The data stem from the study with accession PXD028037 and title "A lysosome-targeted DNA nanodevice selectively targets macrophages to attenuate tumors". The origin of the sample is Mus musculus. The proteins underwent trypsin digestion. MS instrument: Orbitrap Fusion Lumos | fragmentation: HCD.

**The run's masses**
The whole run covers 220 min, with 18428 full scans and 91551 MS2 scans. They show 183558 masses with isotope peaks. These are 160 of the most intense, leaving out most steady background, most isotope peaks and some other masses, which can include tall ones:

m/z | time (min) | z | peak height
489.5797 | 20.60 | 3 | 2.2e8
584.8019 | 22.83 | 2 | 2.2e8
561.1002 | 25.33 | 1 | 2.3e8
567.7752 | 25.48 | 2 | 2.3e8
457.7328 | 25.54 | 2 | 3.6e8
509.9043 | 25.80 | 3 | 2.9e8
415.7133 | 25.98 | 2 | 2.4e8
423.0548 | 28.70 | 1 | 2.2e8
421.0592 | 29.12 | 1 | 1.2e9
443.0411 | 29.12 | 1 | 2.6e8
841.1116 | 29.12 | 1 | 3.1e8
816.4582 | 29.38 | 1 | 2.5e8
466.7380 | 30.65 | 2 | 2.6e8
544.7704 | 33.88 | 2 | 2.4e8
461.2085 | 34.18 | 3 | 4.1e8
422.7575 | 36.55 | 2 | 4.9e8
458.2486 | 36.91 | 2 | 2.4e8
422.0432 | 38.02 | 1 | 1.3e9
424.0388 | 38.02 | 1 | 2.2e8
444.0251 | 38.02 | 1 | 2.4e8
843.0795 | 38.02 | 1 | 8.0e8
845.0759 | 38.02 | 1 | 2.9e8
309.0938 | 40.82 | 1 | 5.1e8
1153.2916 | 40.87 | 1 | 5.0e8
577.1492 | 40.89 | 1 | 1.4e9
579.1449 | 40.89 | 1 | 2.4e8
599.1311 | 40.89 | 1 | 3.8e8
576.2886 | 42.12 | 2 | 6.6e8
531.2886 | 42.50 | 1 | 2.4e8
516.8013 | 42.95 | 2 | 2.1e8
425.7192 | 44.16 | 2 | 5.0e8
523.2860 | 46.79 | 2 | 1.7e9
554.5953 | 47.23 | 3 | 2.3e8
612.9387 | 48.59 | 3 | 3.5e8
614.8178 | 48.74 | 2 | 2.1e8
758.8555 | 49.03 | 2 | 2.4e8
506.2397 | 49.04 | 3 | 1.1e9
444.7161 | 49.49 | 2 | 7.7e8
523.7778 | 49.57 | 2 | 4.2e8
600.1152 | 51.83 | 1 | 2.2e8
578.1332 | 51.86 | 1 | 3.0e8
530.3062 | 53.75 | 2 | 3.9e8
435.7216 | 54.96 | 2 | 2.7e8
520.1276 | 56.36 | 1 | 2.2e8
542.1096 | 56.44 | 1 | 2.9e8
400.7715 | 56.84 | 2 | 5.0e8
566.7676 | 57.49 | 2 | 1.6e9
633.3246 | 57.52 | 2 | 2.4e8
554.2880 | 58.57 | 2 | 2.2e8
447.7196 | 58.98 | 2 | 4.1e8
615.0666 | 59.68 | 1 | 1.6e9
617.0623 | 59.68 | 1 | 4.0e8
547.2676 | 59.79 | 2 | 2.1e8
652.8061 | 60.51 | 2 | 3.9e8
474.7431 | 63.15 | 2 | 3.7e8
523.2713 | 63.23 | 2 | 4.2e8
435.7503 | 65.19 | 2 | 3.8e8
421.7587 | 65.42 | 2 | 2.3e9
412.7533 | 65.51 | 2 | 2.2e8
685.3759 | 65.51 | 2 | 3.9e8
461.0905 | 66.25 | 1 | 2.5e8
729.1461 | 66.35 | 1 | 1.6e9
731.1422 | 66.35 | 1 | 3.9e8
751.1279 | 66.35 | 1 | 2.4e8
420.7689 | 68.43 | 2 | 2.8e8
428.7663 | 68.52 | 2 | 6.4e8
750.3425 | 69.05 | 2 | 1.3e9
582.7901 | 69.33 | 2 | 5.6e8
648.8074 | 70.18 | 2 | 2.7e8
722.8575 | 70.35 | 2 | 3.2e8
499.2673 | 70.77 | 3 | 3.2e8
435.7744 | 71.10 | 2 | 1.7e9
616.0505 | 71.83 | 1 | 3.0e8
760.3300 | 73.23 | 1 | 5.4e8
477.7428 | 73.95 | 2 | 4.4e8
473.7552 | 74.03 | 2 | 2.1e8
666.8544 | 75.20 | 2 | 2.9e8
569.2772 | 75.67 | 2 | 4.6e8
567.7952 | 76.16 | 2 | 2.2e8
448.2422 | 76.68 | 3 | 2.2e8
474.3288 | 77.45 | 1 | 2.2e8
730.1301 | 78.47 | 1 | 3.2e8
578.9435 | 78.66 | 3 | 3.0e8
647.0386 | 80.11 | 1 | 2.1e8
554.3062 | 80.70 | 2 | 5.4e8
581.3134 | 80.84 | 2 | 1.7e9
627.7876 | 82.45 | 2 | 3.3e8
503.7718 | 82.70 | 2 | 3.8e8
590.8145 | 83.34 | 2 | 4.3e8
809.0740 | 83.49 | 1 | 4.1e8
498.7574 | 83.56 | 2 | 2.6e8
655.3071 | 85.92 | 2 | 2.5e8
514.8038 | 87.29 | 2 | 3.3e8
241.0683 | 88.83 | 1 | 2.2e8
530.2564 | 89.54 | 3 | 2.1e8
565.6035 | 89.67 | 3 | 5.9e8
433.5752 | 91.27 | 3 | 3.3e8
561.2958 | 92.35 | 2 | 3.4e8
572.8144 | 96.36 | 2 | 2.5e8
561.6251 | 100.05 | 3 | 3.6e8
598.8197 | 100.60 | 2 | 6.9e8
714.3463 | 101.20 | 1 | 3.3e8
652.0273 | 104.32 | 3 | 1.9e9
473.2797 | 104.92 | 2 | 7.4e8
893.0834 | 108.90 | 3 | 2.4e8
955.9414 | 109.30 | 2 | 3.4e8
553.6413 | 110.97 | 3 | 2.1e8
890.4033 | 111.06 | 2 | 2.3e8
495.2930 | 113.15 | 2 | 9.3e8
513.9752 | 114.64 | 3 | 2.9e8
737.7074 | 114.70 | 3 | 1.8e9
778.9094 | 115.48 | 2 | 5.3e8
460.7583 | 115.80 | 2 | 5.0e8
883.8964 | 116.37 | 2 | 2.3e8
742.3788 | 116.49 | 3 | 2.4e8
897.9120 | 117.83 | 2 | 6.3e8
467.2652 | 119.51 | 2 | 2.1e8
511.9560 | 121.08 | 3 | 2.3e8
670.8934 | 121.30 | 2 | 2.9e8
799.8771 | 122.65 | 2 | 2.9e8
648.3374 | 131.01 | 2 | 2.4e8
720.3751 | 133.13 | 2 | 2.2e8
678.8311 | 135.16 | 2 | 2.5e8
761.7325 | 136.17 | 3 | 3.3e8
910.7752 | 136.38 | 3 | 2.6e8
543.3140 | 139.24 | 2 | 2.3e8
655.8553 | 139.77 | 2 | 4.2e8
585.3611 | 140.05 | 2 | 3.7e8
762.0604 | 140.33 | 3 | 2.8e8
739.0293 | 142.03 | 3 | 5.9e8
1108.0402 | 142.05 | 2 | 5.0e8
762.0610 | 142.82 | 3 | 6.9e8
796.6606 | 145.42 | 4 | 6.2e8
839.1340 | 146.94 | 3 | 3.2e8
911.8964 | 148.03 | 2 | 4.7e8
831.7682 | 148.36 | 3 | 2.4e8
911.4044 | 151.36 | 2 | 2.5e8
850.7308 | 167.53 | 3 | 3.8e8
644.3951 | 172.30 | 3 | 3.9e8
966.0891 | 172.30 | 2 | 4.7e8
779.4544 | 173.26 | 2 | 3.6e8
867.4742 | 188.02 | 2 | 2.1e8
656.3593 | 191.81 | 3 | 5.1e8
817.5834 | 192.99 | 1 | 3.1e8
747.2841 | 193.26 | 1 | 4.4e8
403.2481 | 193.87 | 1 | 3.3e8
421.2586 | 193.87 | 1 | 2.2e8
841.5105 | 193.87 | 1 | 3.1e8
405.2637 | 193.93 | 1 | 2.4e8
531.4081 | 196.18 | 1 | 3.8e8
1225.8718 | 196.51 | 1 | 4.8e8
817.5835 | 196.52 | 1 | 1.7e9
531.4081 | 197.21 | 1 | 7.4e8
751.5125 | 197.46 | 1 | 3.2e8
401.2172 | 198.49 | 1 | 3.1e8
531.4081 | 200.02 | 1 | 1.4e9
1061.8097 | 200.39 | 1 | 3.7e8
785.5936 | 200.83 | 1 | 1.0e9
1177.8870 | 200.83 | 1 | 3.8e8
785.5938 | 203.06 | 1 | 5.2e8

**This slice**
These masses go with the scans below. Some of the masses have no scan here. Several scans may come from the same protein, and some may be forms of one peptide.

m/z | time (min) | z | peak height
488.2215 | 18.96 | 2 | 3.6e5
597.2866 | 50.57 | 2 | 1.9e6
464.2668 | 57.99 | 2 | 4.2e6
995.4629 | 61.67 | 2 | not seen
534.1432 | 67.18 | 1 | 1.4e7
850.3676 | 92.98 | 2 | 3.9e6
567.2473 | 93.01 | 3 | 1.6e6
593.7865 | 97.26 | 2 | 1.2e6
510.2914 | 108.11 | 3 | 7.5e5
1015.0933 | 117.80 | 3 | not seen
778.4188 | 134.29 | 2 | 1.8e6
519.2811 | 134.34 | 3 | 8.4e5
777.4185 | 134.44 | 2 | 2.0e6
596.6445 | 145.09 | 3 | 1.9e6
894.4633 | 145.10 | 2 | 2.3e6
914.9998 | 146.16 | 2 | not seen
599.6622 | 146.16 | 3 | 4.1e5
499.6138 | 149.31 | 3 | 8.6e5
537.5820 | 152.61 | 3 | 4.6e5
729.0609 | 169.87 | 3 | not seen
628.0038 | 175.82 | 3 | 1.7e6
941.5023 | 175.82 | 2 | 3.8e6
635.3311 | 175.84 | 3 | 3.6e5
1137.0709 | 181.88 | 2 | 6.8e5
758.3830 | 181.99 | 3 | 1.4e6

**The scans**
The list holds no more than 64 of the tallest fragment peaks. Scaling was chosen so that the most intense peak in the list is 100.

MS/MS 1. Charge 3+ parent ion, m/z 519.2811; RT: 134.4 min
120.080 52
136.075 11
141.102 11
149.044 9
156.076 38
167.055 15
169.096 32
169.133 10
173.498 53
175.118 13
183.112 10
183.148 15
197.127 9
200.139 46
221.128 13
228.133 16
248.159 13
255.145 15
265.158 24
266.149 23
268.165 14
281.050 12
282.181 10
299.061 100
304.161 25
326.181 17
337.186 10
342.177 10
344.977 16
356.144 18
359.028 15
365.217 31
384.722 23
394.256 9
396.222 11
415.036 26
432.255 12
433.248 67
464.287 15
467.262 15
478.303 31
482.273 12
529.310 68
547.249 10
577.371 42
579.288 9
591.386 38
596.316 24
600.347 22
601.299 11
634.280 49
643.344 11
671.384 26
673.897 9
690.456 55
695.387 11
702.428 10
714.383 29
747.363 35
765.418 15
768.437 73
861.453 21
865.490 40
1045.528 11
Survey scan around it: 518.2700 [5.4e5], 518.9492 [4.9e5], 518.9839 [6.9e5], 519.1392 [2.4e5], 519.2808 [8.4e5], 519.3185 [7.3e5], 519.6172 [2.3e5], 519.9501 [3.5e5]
Labelled peaks: 175.118 -> y(1) +R; 304.161 -> y(2) +E; 547.249 -> y(4) +QD; 634.280 -> y(5) +S; 747.363 -> y(6) +I; 1045.528 -> y(9) +NAL; 228.133 -> b(2) +NL; 396.222 -> b(4) +PA; 200.139 -> a(2)
Putative peptide: NLPAINALISQDER as its M+2 isotope (prob. 0.90)
Protein: E3 ubiquitin-protein ligase RNF213 (Rnf213, E9Q555)

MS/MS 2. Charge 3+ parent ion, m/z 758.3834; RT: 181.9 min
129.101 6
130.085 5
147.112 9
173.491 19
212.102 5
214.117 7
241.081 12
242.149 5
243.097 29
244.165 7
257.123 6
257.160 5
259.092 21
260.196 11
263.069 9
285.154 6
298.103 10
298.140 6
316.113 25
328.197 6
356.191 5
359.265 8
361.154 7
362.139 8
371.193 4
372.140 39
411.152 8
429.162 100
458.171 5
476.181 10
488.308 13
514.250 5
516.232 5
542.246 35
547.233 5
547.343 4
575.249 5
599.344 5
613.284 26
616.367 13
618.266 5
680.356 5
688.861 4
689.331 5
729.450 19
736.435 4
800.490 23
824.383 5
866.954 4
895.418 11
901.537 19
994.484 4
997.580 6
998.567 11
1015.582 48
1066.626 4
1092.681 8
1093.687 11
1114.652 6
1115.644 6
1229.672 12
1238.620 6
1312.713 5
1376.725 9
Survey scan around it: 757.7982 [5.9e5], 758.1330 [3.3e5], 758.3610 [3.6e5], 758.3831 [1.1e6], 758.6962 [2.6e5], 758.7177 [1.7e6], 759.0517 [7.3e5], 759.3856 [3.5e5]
Labelled peaks: 147.112 -> y(1) +K; 260.196 -> y(2) +L; 359.265 -> y(3) +V; 488.308 -> y(4) +E; 616.367 -> y(5) +Q; 729.450 -> y(6) +L; 800.490 -> y(7) +A; 901.537 -> y(8) +T; 1015.582 -> y(9) +N; 1114.652 -> y(10) +V; 1229.672 -> y(11) +D; 1376.725 -> y(12) +M[Oxidation]; 688.861 -> y(12)++; 243.097 -> b(2) +[Acetyl]-AE; 372.140 -> b(3) +E; 429.162 -> b(4) +G; 542.246 -> b(5) +I; 613.284 -> b(6) +A; 129.101 -> y(1)-H2O; 130.085 -> y(1)-NH3; 599.344 -> y(5)-NH3; 997.580 -> y(9)-H2O; 1312.713 -> y(12)-CH4SO; 411.152 -> b(4)-H2O; 514.250 -> a(5); 214.117 -> int. VN; 241.081 -> int. EE-H2O; 242.149 -> int. LQ; 257.123 -> int. AAGG; 259.092 -> int. EE; 263.069 -> int. M[Oxidation]D; 285.154 -> int. AGGV; 298.103 -> int. EEG-H2O; 316.113 -> int. EEG; 361.154 -> int. GGVM[Oxidation]; 362.139 -> int. VM[Oxidation]D; 371.193 -> int. LQE; 476.181 -> int. M[Oxidation]DVN
Putative peptide: [Acetyl]-AEEGIAAGGVM[Oxidation]DVNTALQEVLK (prob. 0.99)
Protein: Small ribosomal subunit protein eS12 (Rps12, P63323)

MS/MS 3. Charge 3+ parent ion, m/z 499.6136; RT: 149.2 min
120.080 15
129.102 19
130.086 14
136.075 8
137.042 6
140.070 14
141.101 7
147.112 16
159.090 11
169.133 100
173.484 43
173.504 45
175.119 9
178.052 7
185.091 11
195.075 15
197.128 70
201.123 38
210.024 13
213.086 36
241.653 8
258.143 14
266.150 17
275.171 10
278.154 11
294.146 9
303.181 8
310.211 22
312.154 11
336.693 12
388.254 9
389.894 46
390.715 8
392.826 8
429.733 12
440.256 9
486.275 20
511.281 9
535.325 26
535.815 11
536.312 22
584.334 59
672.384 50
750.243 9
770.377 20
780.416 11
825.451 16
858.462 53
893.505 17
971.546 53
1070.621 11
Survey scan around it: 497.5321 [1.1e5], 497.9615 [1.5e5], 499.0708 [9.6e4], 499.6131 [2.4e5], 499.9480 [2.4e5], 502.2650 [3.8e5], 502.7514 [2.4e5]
Labelled peaks: 147.112 -> y(1) +K; 275.171 -> y(2) +Q; 388.254 -> y(3) +L; 535.325 -> y(4) +F; 672.384 -> y(5) +H; 336.693 -> y(5)++; 858.462 -> y(6) +W; 429.733 -> y(6)++; 971.546 -> y(7) +L; 486.275 -> y(7)++; 1070.621 -> y(8) +V; 535.815 -> y(8)++; 584.334 -> y(9)++ +P; 389.894 -> y(9)+++; 825.451 -> b(7); 129.102 -> y(1)-H2O; 130.086 -> y(1)-NH3; 258.143 -> y(2)-NH3; 213.086 -> b(2)-H2O; 312.154 -> b(3)-H2O; 169.133 -> int. VP-CO; 197.128 -> int. VP; 201.123 -> int. TV; 310.211 -> int. PVL; 780.416 -> int. PVLWHF; 120.080 -> Imm-F; 159.090 -> Imm-W
Putative peptide: ETVPVLWHFLQK (prob. 0.99)
Protein: E3 ubiquitin-protein ligase RNF213 (Rnf213, E9Q555)

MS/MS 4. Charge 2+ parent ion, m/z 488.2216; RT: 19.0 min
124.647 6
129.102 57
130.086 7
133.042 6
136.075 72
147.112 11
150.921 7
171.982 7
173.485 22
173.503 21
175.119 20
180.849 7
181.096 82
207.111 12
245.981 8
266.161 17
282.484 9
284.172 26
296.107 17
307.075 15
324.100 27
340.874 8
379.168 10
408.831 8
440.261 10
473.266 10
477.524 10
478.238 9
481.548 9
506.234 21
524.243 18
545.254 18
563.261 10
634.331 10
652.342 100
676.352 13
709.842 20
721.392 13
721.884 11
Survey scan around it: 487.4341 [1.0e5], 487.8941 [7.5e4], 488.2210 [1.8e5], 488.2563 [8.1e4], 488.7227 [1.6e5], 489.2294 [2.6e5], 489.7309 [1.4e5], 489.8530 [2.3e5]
Labelled peaks: 147.112 -> y(1) +K; 284.172 -> y(2) +H; 440.261 -> y(4) +GV; 652.342 -> y(6) +PD; 324.100 -> b(2) +YC[Carbamidomethyl]; 129.102 -> y(1)-H2O; 130.086 -> y(1)-NH3; 266.161 -> y(2)-H2O; 634.331 -> y(6)-H2O; 296.107 -> a(2); 506.234 -> int. PDGVH; 133.042 -> Imm-C(cam); 136.075 -> Imm-Y
Putative peptide: YC[Carbamidomethyl]PDGVHK (prob. 0.98)
Protein: Serine/threonine-protein kinase VRK1 (Vrk1, Q80X41)

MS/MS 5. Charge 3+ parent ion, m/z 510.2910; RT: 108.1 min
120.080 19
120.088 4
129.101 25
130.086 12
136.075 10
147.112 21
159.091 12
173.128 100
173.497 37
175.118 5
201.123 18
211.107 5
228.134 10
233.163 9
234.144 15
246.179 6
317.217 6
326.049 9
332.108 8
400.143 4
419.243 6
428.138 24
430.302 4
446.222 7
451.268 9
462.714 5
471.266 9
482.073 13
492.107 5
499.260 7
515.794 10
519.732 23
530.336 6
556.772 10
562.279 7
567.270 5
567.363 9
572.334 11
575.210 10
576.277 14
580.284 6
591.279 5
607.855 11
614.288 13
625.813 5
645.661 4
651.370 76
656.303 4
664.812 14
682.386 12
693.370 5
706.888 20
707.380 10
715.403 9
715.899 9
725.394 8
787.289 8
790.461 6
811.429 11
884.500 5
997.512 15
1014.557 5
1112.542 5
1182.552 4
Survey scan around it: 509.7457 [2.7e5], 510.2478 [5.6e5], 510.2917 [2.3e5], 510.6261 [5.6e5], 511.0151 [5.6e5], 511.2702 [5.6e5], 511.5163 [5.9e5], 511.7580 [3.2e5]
Labelled peaks: 175.118 -> y(1) +R; 419.243 -> y(3) +PF; 451.268 -> y(7)++; 515.794 -> y(8)++ +E; 572.334 -> y(9)++ +L; 607.855 -> y(10)++ +A; 651.370 -> y(11)++ +S; 715.403 -> y(12)++ +Q; 228.134 -> b(2) +VQ; 884.500 -> y(7)-NH3; 706.888 -> y(12)-NH3++; 211.107 -> b(2)-NH3; 120.080 -> Imm-F; 715.899 -> y(12)++ isotope
Putative peptide: VQSALEVNLRPFR (prob. 0.99)
Protein: DmX-like protein 1 (Dmxl1, Q6PNC0)
Another precursor seems to contribute: SLTNDWEDHLAVK, 3+, precursor 509.92. Ions: 147.112 -> y(1); 201.123 -> b(2); 246.179 -> y(2); 317.217 -> y(3); 430.302 -> y(4); 567.363 -> y(5); 682.386 -> y(6); 811.429 -> y(7); 997.512 -> y(8); 1112.542 -> y(9)

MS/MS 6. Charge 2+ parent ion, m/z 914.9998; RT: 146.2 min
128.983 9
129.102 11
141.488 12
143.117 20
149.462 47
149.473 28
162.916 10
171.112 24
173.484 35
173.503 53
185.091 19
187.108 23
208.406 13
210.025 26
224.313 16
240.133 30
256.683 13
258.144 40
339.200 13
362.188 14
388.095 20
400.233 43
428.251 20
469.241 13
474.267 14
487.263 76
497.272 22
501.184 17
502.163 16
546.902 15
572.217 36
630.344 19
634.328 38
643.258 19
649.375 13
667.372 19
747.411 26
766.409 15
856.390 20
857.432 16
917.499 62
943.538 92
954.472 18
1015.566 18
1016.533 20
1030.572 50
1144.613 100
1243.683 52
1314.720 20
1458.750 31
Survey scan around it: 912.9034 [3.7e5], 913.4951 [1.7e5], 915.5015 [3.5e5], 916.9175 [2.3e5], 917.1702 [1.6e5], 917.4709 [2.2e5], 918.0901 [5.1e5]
Labelled peaks: 400.233 -> y(4); 487.263 -> y(5) +S; 634.328 -> y(6) +F; 747.411 -> y(7) +L; 943.538 -> y(9) +PV; 1030.572 -> y(10) +S; 1144.613 -> y(11) +N; 1243.683 -> y(12) +V; 1314.720 -> y(13) +A; 171.112 -> b(2) +GL; 258.144 -> b(3) +S; 428.251 -> b(5) +LG; 240.133 -> b(3)-H2O; 497.272 -> b(6)-H2O; 667.372 -> b(8)-H2O; 143.117 -> a(2); 185.091 -> int. SP
Putative peptide: GLSLGSAVNSPVLFSPAGR (prob. 0.99)
Protein: Nuclear pore complex protein Nup133 (Nup133, Q8R0G9)

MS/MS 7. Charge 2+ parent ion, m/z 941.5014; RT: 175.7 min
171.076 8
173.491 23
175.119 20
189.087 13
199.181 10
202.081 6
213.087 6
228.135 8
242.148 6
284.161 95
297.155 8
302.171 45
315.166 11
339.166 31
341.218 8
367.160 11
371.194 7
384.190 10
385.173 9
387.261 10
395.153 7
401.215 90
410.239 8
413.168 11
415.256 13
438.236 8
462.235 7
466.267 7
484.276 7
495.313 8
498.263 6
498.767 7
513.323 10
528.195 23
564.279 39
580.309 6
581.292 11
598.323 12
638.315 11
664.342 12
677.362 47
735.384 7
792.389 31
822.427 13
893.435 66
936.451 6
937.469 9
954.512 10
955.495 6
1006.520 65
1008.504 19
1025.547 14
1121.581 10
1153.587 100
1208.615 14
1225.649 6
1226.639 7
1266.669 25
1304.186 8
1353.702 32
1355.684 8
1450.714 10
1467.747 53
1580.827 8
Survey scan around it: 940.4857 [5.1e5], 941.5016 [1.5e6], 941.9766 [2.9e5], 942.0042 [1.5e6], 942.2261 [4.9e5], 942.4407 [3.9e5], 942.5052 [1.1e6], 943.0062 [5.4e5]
Labelled peaks: 175.119 -> y(1) +R; 401.215 -> y(3) +PE; 564.279 -> y(4) +Y; 677.362 -> y(5) +L; 792.389 -> y(6) +D; 893.435 -> y(7) +T; 1006.520 -> y(8) +L; 1153.587 -> y(9) +F; 1266.669 -> y(10) +L; 1353.702 -> y(11) +S; 1467.747 -> y(12) +N; 1580.827 -> y(13) +I; 189.087 -> b(2) +ST; 302.171 -> b(3) +L; 415.256 -> b(4) +I; 384.190 -> y(3)-NH3; 1450.714 -> y(12)-NH3; 171.076 -> b(2)-H2O; 284.161 -> b(3)-H2O; 598.323 -> b(6)-H2O; 387.261 -> a(4); 202.081 -> int. NS; 228.135 -> int. IN; 297.155 -> int. INS-H2O; 315.166 -> int. INS; 341.218 -> int. LIN; 462.235 -> int. NSLF
Putative peptide: STLINSLFLTDLYPER (prob. 0.99)
Protein: Septin-2 (Septin2, P42208)

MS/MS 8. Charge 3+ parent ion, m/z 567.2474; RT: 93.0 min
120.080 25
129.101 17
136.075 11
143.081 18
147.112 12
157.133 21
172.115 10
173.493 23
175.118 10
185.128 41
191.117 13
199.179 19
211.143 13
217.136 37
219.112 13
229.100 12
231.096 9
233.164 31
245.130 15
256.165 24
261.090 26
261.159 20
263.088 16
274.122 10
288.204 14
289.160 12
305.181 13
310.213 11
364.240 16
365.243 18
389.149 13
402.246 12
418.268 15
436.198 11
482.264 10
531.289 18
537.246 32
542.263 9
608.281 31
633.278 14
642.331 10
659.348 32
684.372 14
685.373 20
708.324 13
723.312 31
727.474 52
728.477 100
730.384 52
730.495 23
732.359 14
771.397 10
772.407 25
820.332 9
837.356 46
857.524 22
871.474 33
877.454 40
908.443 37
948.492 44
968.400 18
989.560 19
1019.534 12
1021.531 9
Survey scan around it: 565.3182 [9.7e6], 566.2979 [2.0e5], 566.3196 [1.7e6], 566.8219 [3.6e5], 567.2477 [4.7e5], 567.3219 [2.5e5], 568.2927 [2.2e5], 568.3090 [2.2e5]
Labelled peaks: 175.118 -> y(1) +R; 436.198 -> y(3) +C[Carbamidomethyl]T; 537.246 -> y(4) +T; 608.281 -> y(5) +A; 723.312 -> y(6) +N[Deamidated]; 837.356 -> y(7) +N; 968.400 -> y(8) +M; 245.130 -> b(2) +MI; 633.278 -> b(5) +VEC[Carbamidomethyl]; 820.332 -> y(7)-NH3; 217.136 -> a(2)
Putative peptide: MIVEC[Carbamidomethyl]VMNN[Deamidated]ATC[Carbamidomethyl]TR (prob. 0.98)
Protein: Fatty acid-binding protein 5 (Fabp5, Q05816)

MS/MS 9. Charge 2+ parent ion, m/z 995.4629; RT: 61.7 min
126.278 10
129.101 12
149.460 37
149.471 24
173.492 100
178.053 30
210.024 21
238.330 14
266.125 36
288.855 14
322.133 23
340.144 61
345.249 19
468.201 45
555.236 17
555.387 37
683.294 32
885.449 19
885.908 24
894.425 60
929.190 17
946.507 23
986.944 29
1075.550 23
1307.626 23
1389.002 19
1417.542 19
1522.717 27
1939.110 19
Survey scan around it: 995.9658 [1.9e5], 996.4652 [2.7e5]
Labelled peaks: 345.249 -> y(3) +VVK; 555.387 -> y(5) +PI; 946.507 -> y(9); 1075.550 -> y(10) +E; 1307.626 -> y(12) +TM; 1522.717 -> y(14) +SQ; 894.425 -> y(16)++ +HQ; 340.144 -> b(3) +AMH; 468.201 -> b(4) +Q; 555.236 -> b(5) +S; 683.294 -> b(6) +Q; 129.101 -> y(1)-H2O; 885.908 -> y(16)-NH3++; 322.133 -> b(3)-H2O; 1417.542 -> b(13)-H2O; 986.944 -> precursor-NH3++; 266.125 -> int. HQ
Putative peptide: AMHQSQTMEGC[Carbamidomethyl]SSPIVVK (prob. 0.99)
Protein: CUGBP Elav-like family member 2 (Celf2, Q9Z0H4)

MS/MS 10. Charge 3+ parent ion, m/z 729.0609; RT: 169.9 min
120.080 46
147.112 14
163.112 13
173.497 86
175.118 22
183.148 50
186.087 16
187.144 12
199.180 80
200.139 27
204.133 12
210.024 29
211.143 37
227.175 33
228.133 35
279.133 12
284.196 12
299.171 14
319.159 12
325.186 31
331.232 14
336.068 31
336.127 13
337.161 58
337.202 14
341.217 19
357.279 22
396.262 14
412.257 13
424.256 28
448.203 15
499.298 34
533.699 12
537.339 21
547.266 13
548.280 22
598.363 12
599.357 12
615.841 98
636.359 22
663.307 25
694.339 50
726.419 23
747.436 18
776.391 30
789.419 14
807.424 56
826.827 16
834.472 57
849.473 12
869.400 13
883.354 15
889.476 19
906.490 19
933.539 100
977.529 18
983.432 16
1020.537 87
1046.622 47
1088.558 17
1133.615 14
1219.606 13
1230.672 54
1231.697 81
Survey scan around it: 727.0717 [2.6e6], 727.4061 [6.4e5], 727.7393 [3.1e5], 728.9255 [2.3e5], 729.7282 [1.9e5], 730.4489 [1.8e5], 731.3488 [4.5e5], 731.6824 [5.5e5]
Labelled peaks: 175.118 -> y(1) +R; 548.280 -> y(5); 663.307 -> y(6) +D; 776.391 -> y(7) +L; 889.476 -> y(8) +L; 1088.558 -> y(10) +AQ; 1219.606 -> y(11) +M; 228.133 -> b(2) +NI; 341.217 -> b(3) +L; 598.363 -> b(6) +VGT; 200.139 -> a(2)
Putative peptide: NILVGTTGPIMAQLLDSNTAR (prob. 0.90)
Protein: Ubiquitin-associated protein 1 (Ubap1, Q8BH48)

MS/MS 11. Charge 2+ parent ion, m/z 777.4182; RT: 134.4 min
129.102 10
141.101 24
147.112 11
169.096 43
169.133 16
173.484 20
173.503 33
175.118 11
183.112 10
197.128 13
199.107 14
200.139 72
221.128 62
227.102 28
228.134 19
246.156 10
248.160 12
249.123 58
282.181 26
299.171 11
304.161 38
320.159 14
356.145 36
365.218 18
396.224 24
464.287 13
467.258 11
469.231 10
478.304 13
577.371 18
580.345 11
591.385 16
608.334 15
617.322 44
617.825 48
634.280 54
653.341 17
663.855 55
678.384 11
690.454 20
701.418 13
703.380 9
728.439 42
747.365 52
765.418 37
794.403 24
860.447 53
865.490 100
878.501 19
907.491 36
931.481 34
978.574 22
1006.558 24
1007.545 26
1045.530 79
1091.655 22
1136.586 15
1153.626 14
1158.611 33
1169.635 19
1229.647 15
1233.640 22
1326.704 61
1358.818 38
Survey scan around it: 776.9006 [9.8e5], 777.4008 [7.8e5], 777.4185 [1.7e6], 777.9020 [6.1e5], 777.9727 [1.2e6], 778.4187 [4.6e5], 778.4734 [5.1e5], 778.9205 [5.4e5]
Labelled peaks: 175.118 -> y(1) +R; 304.161 -> y(2) +E; 634.280 -> y(5) +SQD; 747.365 -> y(6) +I; 860.447 -> y(7) +L; 931.481 -> y(8) +A; 1045.530 -> y(9) +N; 1158.611 -> y(10) +I; 1229.647 -> y(11) +A; 1326.704 -> y(12) +P; 663.855 -> y(12)++; 228.134 -> b(2) +NL; 396.224 -> b(4) +PA; 1233.640 -> b(12)-NH3; 200.139 -> a(2); 282.181 -> int. LPA; 299.171 -> int. AIN; 467.258 -> int. PAINA; 580.345 -> int. PAINAL
Putative peptide: NLPAINALISQDER (prob. 0.99)
Protein: E3 ubiquitin-protein ligase RNF213 (Rnf213, E9Q555)
Another precursor seems to contribute: TFAPEEISAM[Oxidation]VLTK, 2+, precursor 776.90. Ions: 147.112 -> y(1); 248.160 -> y(2); 249.123 -> b(2); 320.159 -> b(3); 678.384 -> y(6); 765.418 -> y(7); 878.501 -> y(8); 1007.545 -> y(9); 1136.586 -> y(10)

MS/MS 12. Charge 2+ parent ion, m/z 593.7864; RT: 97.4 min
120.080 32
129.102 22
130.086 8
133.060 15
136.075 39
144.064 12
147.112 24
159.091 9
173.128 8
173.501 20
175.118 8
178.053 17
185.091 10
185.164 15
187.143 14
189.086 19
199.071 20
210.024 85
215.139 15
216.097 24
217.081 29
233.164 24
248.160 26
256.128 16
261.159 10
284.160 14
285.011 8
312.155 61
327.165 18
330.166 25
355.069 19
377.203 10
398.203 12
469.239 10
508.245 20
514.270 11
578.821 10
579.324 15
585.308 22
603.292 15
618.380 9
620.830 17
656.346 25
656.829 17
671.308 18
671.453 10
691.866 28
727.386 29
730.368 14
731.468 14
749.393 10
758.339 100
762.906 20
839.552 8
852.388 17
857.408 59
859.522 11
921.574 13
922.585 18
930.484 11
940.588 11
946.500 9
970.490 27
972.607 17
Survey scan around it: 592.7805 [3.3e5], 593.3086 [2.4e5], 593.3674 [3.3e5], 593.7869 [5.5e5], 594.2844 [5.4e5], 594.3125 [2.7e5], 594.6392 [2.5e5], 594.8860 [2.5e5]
Labelled peaks: 147.112 -> y(1) +K; 248.160 -> y(2) +T; 377.203 -> y(3) +E; 508.245 -> y(4) +M; 671.308 -> y(5) +Y; 758.339 -> y(6) +S; 857.408 -> y(7) +V; 970.490 -> y(8) +L; 217.081 -> b(2) +DT; 330.166 -> b(3) +L; 129.102 -> y(1)-H2O; 130.086 -> y(1)-NH3; 199.071 -> b(2)-H2O; 312.155 -> b(3)-H2O; 189.086 -> a(2); 136.075 -> Imm-Y
Putative peptide: DTLVSYMETK (prob. 0.99)
Protein: E3 ubiquitin-protein ligase RNF213 (Rnf213, E9Q555)

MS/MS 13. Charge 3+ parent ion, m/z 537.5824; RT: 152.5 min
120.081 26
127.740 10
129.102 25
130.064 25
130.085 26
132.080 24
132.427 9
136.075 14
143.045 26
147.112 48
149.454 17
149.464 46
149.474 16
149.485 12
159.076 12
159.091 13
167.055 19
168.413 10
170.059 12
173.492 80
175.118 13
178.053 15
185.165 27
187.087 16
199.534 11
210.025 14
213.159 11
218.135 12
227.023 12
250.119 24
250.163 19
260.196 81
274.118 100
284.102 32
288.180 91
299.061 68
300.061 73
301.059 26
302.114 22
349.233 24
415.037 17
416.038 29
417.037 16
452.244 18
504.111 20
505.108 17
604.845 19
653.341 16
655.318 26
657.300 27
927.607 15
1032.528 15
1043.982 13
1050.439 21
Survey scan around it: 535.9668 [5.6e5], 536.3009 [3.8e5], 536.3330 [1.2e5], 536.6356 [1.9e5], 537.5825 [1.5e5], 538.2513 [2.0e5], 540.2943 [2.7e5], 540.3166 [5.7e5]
Labelled peaks: 147.112 -> y(1) +K; 260.196 -> y(2) +I; 653.341 -> y(5) +FMD; 452.244 -> y(7)++ +HL; 1032.528 -> y(8) +E; 655.318 -> y(10)++ +NY; 302.114 -> b(2) +DW; 129.102 -> y(1)-H2O; 130.085 -> y(1)-NH3; 284.102 -> b(2)-H2O; 274.118 -> a(2); 120.081 -> Imm-F; 136.075 -> Imm-Y; 159.091 -> Imm-W
Putative peptide: DWNYEHLFMDIK (prob. 0.99)
Protein: E3 ubiquitin-protein ligase RNF213 (Rnf213, E9Q555)

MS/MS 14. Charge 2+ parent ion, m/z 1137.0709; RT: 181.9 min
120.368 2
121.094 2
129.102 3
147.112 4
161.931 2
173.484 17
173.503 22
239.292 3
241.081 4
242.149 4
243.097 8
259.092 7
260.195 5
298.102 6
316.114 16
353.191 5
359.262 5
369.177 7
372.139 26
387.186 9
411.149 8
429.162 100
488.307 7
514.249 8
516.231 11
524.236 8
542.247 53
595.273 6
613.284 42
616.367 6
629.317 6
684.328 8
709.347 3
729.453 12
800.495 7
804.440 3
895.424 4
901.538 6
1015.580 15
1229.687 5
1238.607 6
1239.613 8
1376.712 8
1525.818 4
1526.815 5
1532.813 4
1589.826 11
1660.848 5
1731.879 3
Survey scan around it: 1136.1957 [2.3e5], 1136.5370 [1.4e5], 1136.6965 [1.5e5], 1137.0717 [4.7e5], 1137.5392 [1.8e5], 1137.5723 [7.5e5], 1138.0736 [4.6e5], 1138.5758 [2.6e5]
Same neutral mass as scan 2, in a different charge state and at about the same time. Recurring here: scan 2's y(4), y(5), y(6), y(7), y(8), y(9), y(11) and y(12).
Labelled peaks: 147.112 -> y(1) +K; 260.195 -> y(2) +L; 359.262 -> y(3) +V; 488.307 -> y(4) +E; 616.367 -> y(5) +Q; 729.453 -> y(6) +L; 800.495 -> y(7) +A; 901.538 -> y(8) +T; 1015.580 -> y(9) +N; 1229.687 -> y(11) +DV; 1376.712 -> y(12) +M[Oxidation]; 1532.813 -> y(14) +GV; 1589.826 -> y(15) +G; 1660.848 -> y(16) +A; 1731.879 -> y(17) +A; 243.097 -> b(2) +[Acetyl]-AE; 372.139 -> b(3) +E; 429.162 -> b(4) +G; 542.247 -> b(5) +I; 613.284 -> b(6) +A; 684.328 -> b(7) +A; 129.102 -> y(1)-H2O; 1525.818 -> y(15)-CH4SO; 411.149 -> b(4)-H2O; 524.236 -> b(5)-H2O; 595.273 -> b(6)-H2O; 514.249 -> a(5); 241.081 -> int. EE-H2O; 242.149 -> int. LQ; 259.092 -> int. EE; 298.102 -> int. EEG-H2O; 316.114 -> int. EEG; 1526.815 -> y(15)-CH4SO isotope
Putative peptide: [Acetyl]-AEEGIAAGGVM[Oxidation]DVNTALQEVLK (prob. 0.99)
Protein: Small ribosomal subunit protein eS12 (Rps12, P63323)

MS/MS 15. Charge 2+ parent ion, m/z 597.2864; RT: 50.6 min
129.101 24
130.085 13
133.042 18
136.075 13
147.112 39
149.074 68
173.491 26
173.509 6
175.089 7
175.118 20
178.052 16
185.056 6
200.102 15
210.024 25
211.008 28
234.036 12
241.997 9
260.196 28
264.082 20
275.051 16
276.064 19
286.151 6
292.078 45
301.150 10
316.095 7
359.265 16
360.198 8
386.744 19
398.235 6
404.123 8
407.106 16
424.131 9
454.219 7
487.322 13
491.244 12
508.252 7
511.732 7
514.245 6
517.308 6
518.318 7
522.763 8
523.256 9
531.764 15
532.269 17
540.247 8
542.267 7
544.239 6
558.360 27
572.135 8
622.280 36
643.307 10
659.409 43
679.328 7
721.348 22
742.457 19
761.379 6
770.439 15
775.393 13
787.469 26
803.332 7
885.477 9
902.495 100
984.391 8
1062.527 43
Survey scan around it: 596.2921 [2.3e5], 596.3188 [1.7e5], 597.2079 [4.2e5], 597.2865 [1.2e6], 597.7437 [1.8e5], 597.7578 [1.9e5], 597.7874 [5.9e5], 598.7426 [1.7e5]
Labelled peaks: 147.112 -> y(1) +K; 260.196 -> y(2) +L; 359.265 -> y(3) +V; 487.322 -> y(4) +Q; 558.360 -> y(5) +A; 659.409 -> y(6) +T; 787.469 -> y(7) +Q; 902.495 -> y(8) +D; 1062.527 -> y(9) +C[Carbamidomethyl]; 531.764 -> y(9)++; 292.078 -> b(2) +MC[Carbamidomethyl]; 407.106 -> b(3) +D; 129.101 -> y(1)-H2O; 130.085 -> y(1)-NH3; 770.439 -> y(7)-NH3; 885.477 -> y(8)-NH3; 522.763 -> y(9)-H2O++; 523.256 -> y(9)-NH3++; 264.082 -> a(2); 200.102 -> int. AQ; 276.064 -> int. C[Carbamidomethyl]D; 301.150 -> int. QTA; 404.123 -> int. C[Carbamidomethyl]DQ; 133.042 -> Imm-C(cam); 532.269 -> y(9)++ isotope
Putative peptide: MC[Carbamidomethyl]DQTAQVLK (prob. 0.99)
Protein: E3 ubiquitin-protein ligase RNF213 (Rnf213, E9Q555)

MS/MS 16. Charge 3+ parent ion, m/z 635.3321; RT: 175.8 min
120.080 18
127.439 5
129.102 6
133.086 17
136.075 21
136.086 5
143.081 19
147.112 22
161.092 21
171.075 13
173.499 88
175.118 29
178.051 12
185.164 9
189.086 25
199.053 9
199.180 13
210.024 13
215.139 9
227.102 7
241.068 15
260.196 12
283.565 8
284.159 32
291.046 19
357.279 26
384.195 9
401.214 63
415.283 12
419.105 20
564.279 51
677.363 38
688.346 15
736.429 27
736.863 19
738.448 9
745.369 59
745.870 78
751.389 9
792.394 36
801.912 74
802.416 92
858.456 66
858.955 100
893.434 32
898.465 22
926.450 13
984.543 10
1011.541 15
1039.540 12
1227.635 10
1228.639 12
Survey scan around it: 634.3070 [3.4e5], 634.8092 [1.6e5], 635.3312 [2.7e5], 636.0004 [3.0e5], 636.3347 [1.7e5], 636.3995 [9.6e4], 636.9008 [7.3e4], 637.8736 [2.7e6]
Labelled peaks: no assignments
Putative peptide: unidentified

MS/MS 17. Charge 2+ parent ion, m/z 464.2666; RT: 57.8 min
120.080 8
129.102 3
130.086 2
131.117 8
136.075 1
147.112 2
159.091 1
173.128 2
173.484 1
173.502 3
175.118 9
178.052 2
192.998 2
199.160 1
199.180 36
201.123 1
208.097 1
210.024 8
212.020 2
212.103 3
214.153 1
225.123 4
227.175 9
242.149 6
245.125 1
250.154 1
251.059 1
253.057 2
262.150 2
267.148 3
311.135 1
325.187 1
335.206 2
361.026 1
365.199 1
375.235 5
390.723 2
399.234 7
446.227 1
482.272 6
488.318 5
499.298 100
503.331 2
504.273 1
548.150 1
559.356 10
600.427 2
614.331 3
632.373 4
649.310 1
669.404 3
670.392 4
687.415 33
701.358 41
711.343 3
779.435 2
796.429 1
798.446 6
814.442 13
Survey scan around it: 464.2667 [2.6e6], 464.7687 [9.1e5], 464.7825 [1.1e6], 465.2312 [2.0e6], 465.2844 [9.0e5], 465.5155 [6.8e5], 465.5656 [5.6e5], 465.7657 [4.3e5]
Labelled peaks: 175.118 -> y(1) +R; 499.298 -> y(4) +PNI; 250.154 -> y(4)++; 614.331 -> y(5) +D; 701.358 -> y(6) +S; 814.442 -> y(7) +L; 227.175 -> b(2) +IL; 482.272 -> y(4)-NH3; 796.429 -> y(7)-H2O; 199.180 -> a(2); 173.128 -> int. LS-CO; 201.123 -> int. LS; 212.103 -> int. PN; 325.187 -> int. PNI
Putative peptide: ILSDPNIR (prob. 0.99)
Protein: E3 ubiquitin-protein ligase RNF213 (Rnf213, E9Q555)

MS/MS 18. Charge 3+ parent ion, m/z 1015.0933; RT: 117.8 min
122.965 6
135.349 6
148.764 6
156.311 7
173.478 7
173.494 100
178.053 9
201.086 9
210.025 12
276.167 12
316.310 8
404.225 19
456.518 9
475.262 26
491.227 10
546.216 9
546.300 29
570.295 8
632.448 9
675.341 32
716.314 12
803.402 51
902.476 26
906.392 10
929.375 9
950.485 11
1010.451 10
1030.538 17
Labelled peaks: 276.167 -> y(2) +TR; 404.225 -> y(3) +Q; 475.262 -> y(4) +A; 546.300 -> y(5) +A; 675.341 -> y(6) +E; 803.402 -> y(7) +Q; 902.476 -> y(8) +V; 1030.538 -> y(9) +Q; 201.086 -> b(2) +EA; 716.314 -> b(7); 929.375 -> b(9)-H2O
Putative peptide: EAEESAVC[Carbamidomethyl]AVEDMEC[Carbamidomethyl]SDTQVQEAAQTR (prob. 0.90)
Protein: Serine/threonine-protein kinase VRK1 (Vrk1, Q80X41)

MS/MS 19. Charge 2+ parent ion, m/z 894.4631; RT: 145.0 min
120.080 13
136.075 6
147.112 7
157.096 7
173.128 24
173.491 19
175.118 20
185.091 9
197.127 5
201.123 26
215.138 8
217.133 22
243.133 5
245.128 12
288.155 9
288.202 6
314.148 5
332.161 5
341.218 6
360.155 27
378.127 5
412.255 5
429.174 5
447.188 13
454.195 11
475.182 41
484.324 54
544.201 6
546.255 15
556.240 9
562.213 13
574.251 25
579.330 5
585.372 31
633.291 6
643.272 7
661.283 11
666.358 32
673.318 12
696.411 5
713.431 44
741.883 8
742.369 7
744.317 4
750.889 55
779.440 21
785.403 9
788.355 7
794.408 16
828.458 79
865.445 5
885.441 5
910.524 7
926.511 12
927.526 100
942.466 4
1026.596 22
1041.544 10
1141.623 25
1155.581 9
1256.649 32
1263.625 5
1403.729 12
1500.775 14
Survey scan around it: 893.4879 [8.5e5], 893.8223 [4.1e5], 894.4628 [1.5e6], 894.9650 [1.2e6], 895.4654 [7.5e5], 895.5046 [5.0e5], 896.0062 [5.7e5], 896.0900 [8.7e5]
Labelled peaks: 175.118 -> y(1) +R; 288.202 -> y(2) +I; 484.324 -> y(4) +PV; 585.372 -> y(5) +T; 713.431 -> y(6) +Q; 828.458 -> y(7) +D; 927.526 -> y(8) +V; 1026.596 -> y(9) +V; 1141.623 -> y(10) +D; 1256.649 -> y(11) +D; 1403.729 -> y(12) +F; 1500.775 -> y(13) +P; 750.889 -> y(13)++; 794.408 -> y(14)++ +S; 201.123 -> b(2) +SL; 288.155 -> b(3) +S; 696.411 -> y(6)-NH3; 741.883 -> y(13)-H2O++; 742.369 -> y(13)-NH3++; 785.403 -> y(14)-H2O++; 744.317 -> b(7)-H2O; 942.466 -> b(9)-H2O; 173.128 -> a(2); 157.096 -> int. SP-CO; 185.091 -> int. SP; 197.127 -> int. PV; 217.133 -> int. PF-CO; 245.128 -> int. PF; 314.148 -> int. SPF-H2O; 332.161 -> int. SPF; 360.155 -> int. PFD; 378.127 -> int. FDD; 447.188 -> int. SPFD; 475.182 -> int. PFDD; 574.251 -> int. PFDDV; 673.318 -> int. PFDDVV; 120.080 -> Imm-F
Putative peptide: SLSPFDDVVDQTPVIR (prob. 0.99)
Protein: E3 ubiquitin-protein ligase RNF213 (Rnf213, E9Q555)

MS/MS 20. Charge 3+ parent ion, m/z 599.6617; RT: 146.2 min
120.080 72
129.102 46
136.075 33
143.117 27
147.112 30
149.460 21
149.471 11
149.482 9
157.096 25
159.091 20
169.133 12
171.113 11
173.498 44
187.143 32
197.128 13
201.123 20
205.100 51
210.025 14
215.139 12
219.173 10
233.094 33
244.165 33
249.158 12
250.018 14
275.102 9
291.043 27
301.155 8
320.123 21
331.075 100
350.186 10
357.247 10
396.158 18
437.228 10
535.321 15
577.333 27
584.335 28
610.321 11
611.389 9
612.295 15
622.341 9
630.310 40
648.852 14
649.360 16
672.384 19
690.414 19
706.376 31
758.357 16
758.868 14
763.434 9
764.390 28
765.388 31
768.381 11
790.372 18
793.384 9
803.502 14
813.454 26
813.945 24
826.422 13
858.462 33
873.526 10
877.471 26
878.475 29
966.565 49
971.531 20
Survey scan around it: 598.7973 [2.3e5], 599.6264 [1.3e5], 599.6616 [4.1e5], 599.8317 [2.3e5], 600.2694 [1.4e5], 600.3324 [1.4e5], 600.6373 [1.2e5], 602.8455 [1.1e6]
Compared with scan 3, the neutral mass is about 300.14 Da heavier. Shared peaks include scan 3's y(1), y(4), y(5), y(6), y(7) and y(9)++.
Labelled peaks: 147.112 -> y(1) +K; 535.321 -> y(4) +FLQ; 672.384 -> y(5) +H; 858.462 -> y(6) +W; 971.531 -> y(7) +L; 584.335 -> y(9)++ +PV; 301.155 -> b(3) +N[Deamidated]GK; 630.310 -> b(6) +ETV; 826.422 -> b(8) +PV; 129.102 -> y(1)-H2O; 612.295 -> b(6)-H2O; 437.228 -> int. LWH; 120.080 -> Imm-F; 159.091 -> Imm-W
Putative peptide: N[Deamidated]GKETVPVLWHFLQK (prob. 0.95)
Protein: E3 ubiquitin-protein ligase RNF213 (Rnf213, E9Q555)

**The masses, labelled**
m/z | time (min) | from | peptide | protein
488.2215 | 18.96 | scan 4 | YC[Carbamidomethyl]PDGVHK | Vrk1
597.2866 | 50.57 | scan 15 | MC[Carbamidomethyl]DQTAQVLK | Rnf213
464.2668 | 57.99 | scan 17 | ILSDPNIR | Rnf213
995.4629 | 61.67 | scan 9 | AMHQSQTMEGC[Carbamidomethyl]SSPIVVK | Celf2
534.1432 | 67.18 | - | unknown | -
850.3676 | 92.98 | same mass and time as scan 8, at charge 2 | MIVEC[Carbamidomethyl]VMNN[Deamidated]ATC[Carbamidomethyl]TR | Fabp5
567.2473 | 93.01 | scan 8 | MIVEC[Carbamidomethyl]VMNN[Deamidated]ATC[Carbamidomethyl]TR | Fabp5
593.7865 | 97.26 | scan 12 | DTLVSYMETK | Rnf213
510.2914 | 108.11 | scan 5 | VQSALEVNLRPFR | Dmxl1
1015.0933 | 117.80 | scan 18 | EAEESAVC[Carbamidomethyl]AVEDMEC[Carbamidomethyl]SDTQVQEAAQTR | Vrk1
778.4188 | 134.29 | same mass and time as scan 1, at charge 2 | NLPAINALISQDER as its M+2 isotope | Rnf213
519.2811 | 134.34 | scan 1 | NLPAINALISQDER as its M+2 isotope | Rnf213
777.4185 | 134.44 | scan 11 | NLPAINALISQDER | Rnf213
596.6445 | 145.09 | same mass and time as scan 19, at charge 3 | SLSPFDDVVDQTPVIR | Rnf213
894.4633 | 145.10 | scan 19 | SLSPFDDVVDQTPVIR | Rnf213
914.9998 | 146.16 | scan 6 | GLSLGSAVNSPVLFSPAGR | Nup133
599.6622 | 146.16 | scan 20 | N[Deamidated]GKETVPVLWHFLQK | Rnf213
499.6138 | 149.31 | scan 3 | ETVPVLWHFLQK | Rnf213
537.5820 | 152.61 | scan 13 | DWNYEHLFMDIK | Rnf213
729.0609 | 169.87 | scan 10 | NILVGTTGPIMAQLLDSNTAR | Ubap1
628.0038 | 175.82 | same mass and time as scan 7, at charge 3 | STLINSLFLTDLYPER | Septin2
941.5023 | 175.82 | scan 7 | STLINSLFLTDLYPER | Septin2
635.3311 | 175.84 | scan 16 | unknown | -
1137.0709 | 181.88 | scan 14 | [Acetyl]-AEEGIAAGGVM[Oxidation]DVNTALQEVLK | Rps12
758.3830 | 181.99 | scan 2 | [Acetyl]-AEEGIAAGGVM[Oxidation]DVNTALQEVLK | Rps12

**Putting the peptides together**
- Scans 1, 3, 11, 12, 13, 15, 17, 19 and 20: 8 peptides of E3 ubiquitin-protein ligase RNF213 (Rnf213, E9Q555). These scans cover residues 4066-4081, 4355-4362, 4638-4651, 4703-4717, 4927-4938, 4999-5008 and 5101-5110 of its 5148 residues.
- Scans 4 and 18: 2 peptides of Serine/threonine-protein kinase VRK1 (Vrk1, Q80X41). These scans cover residues 204-211 and 361-387 of its 440 residues.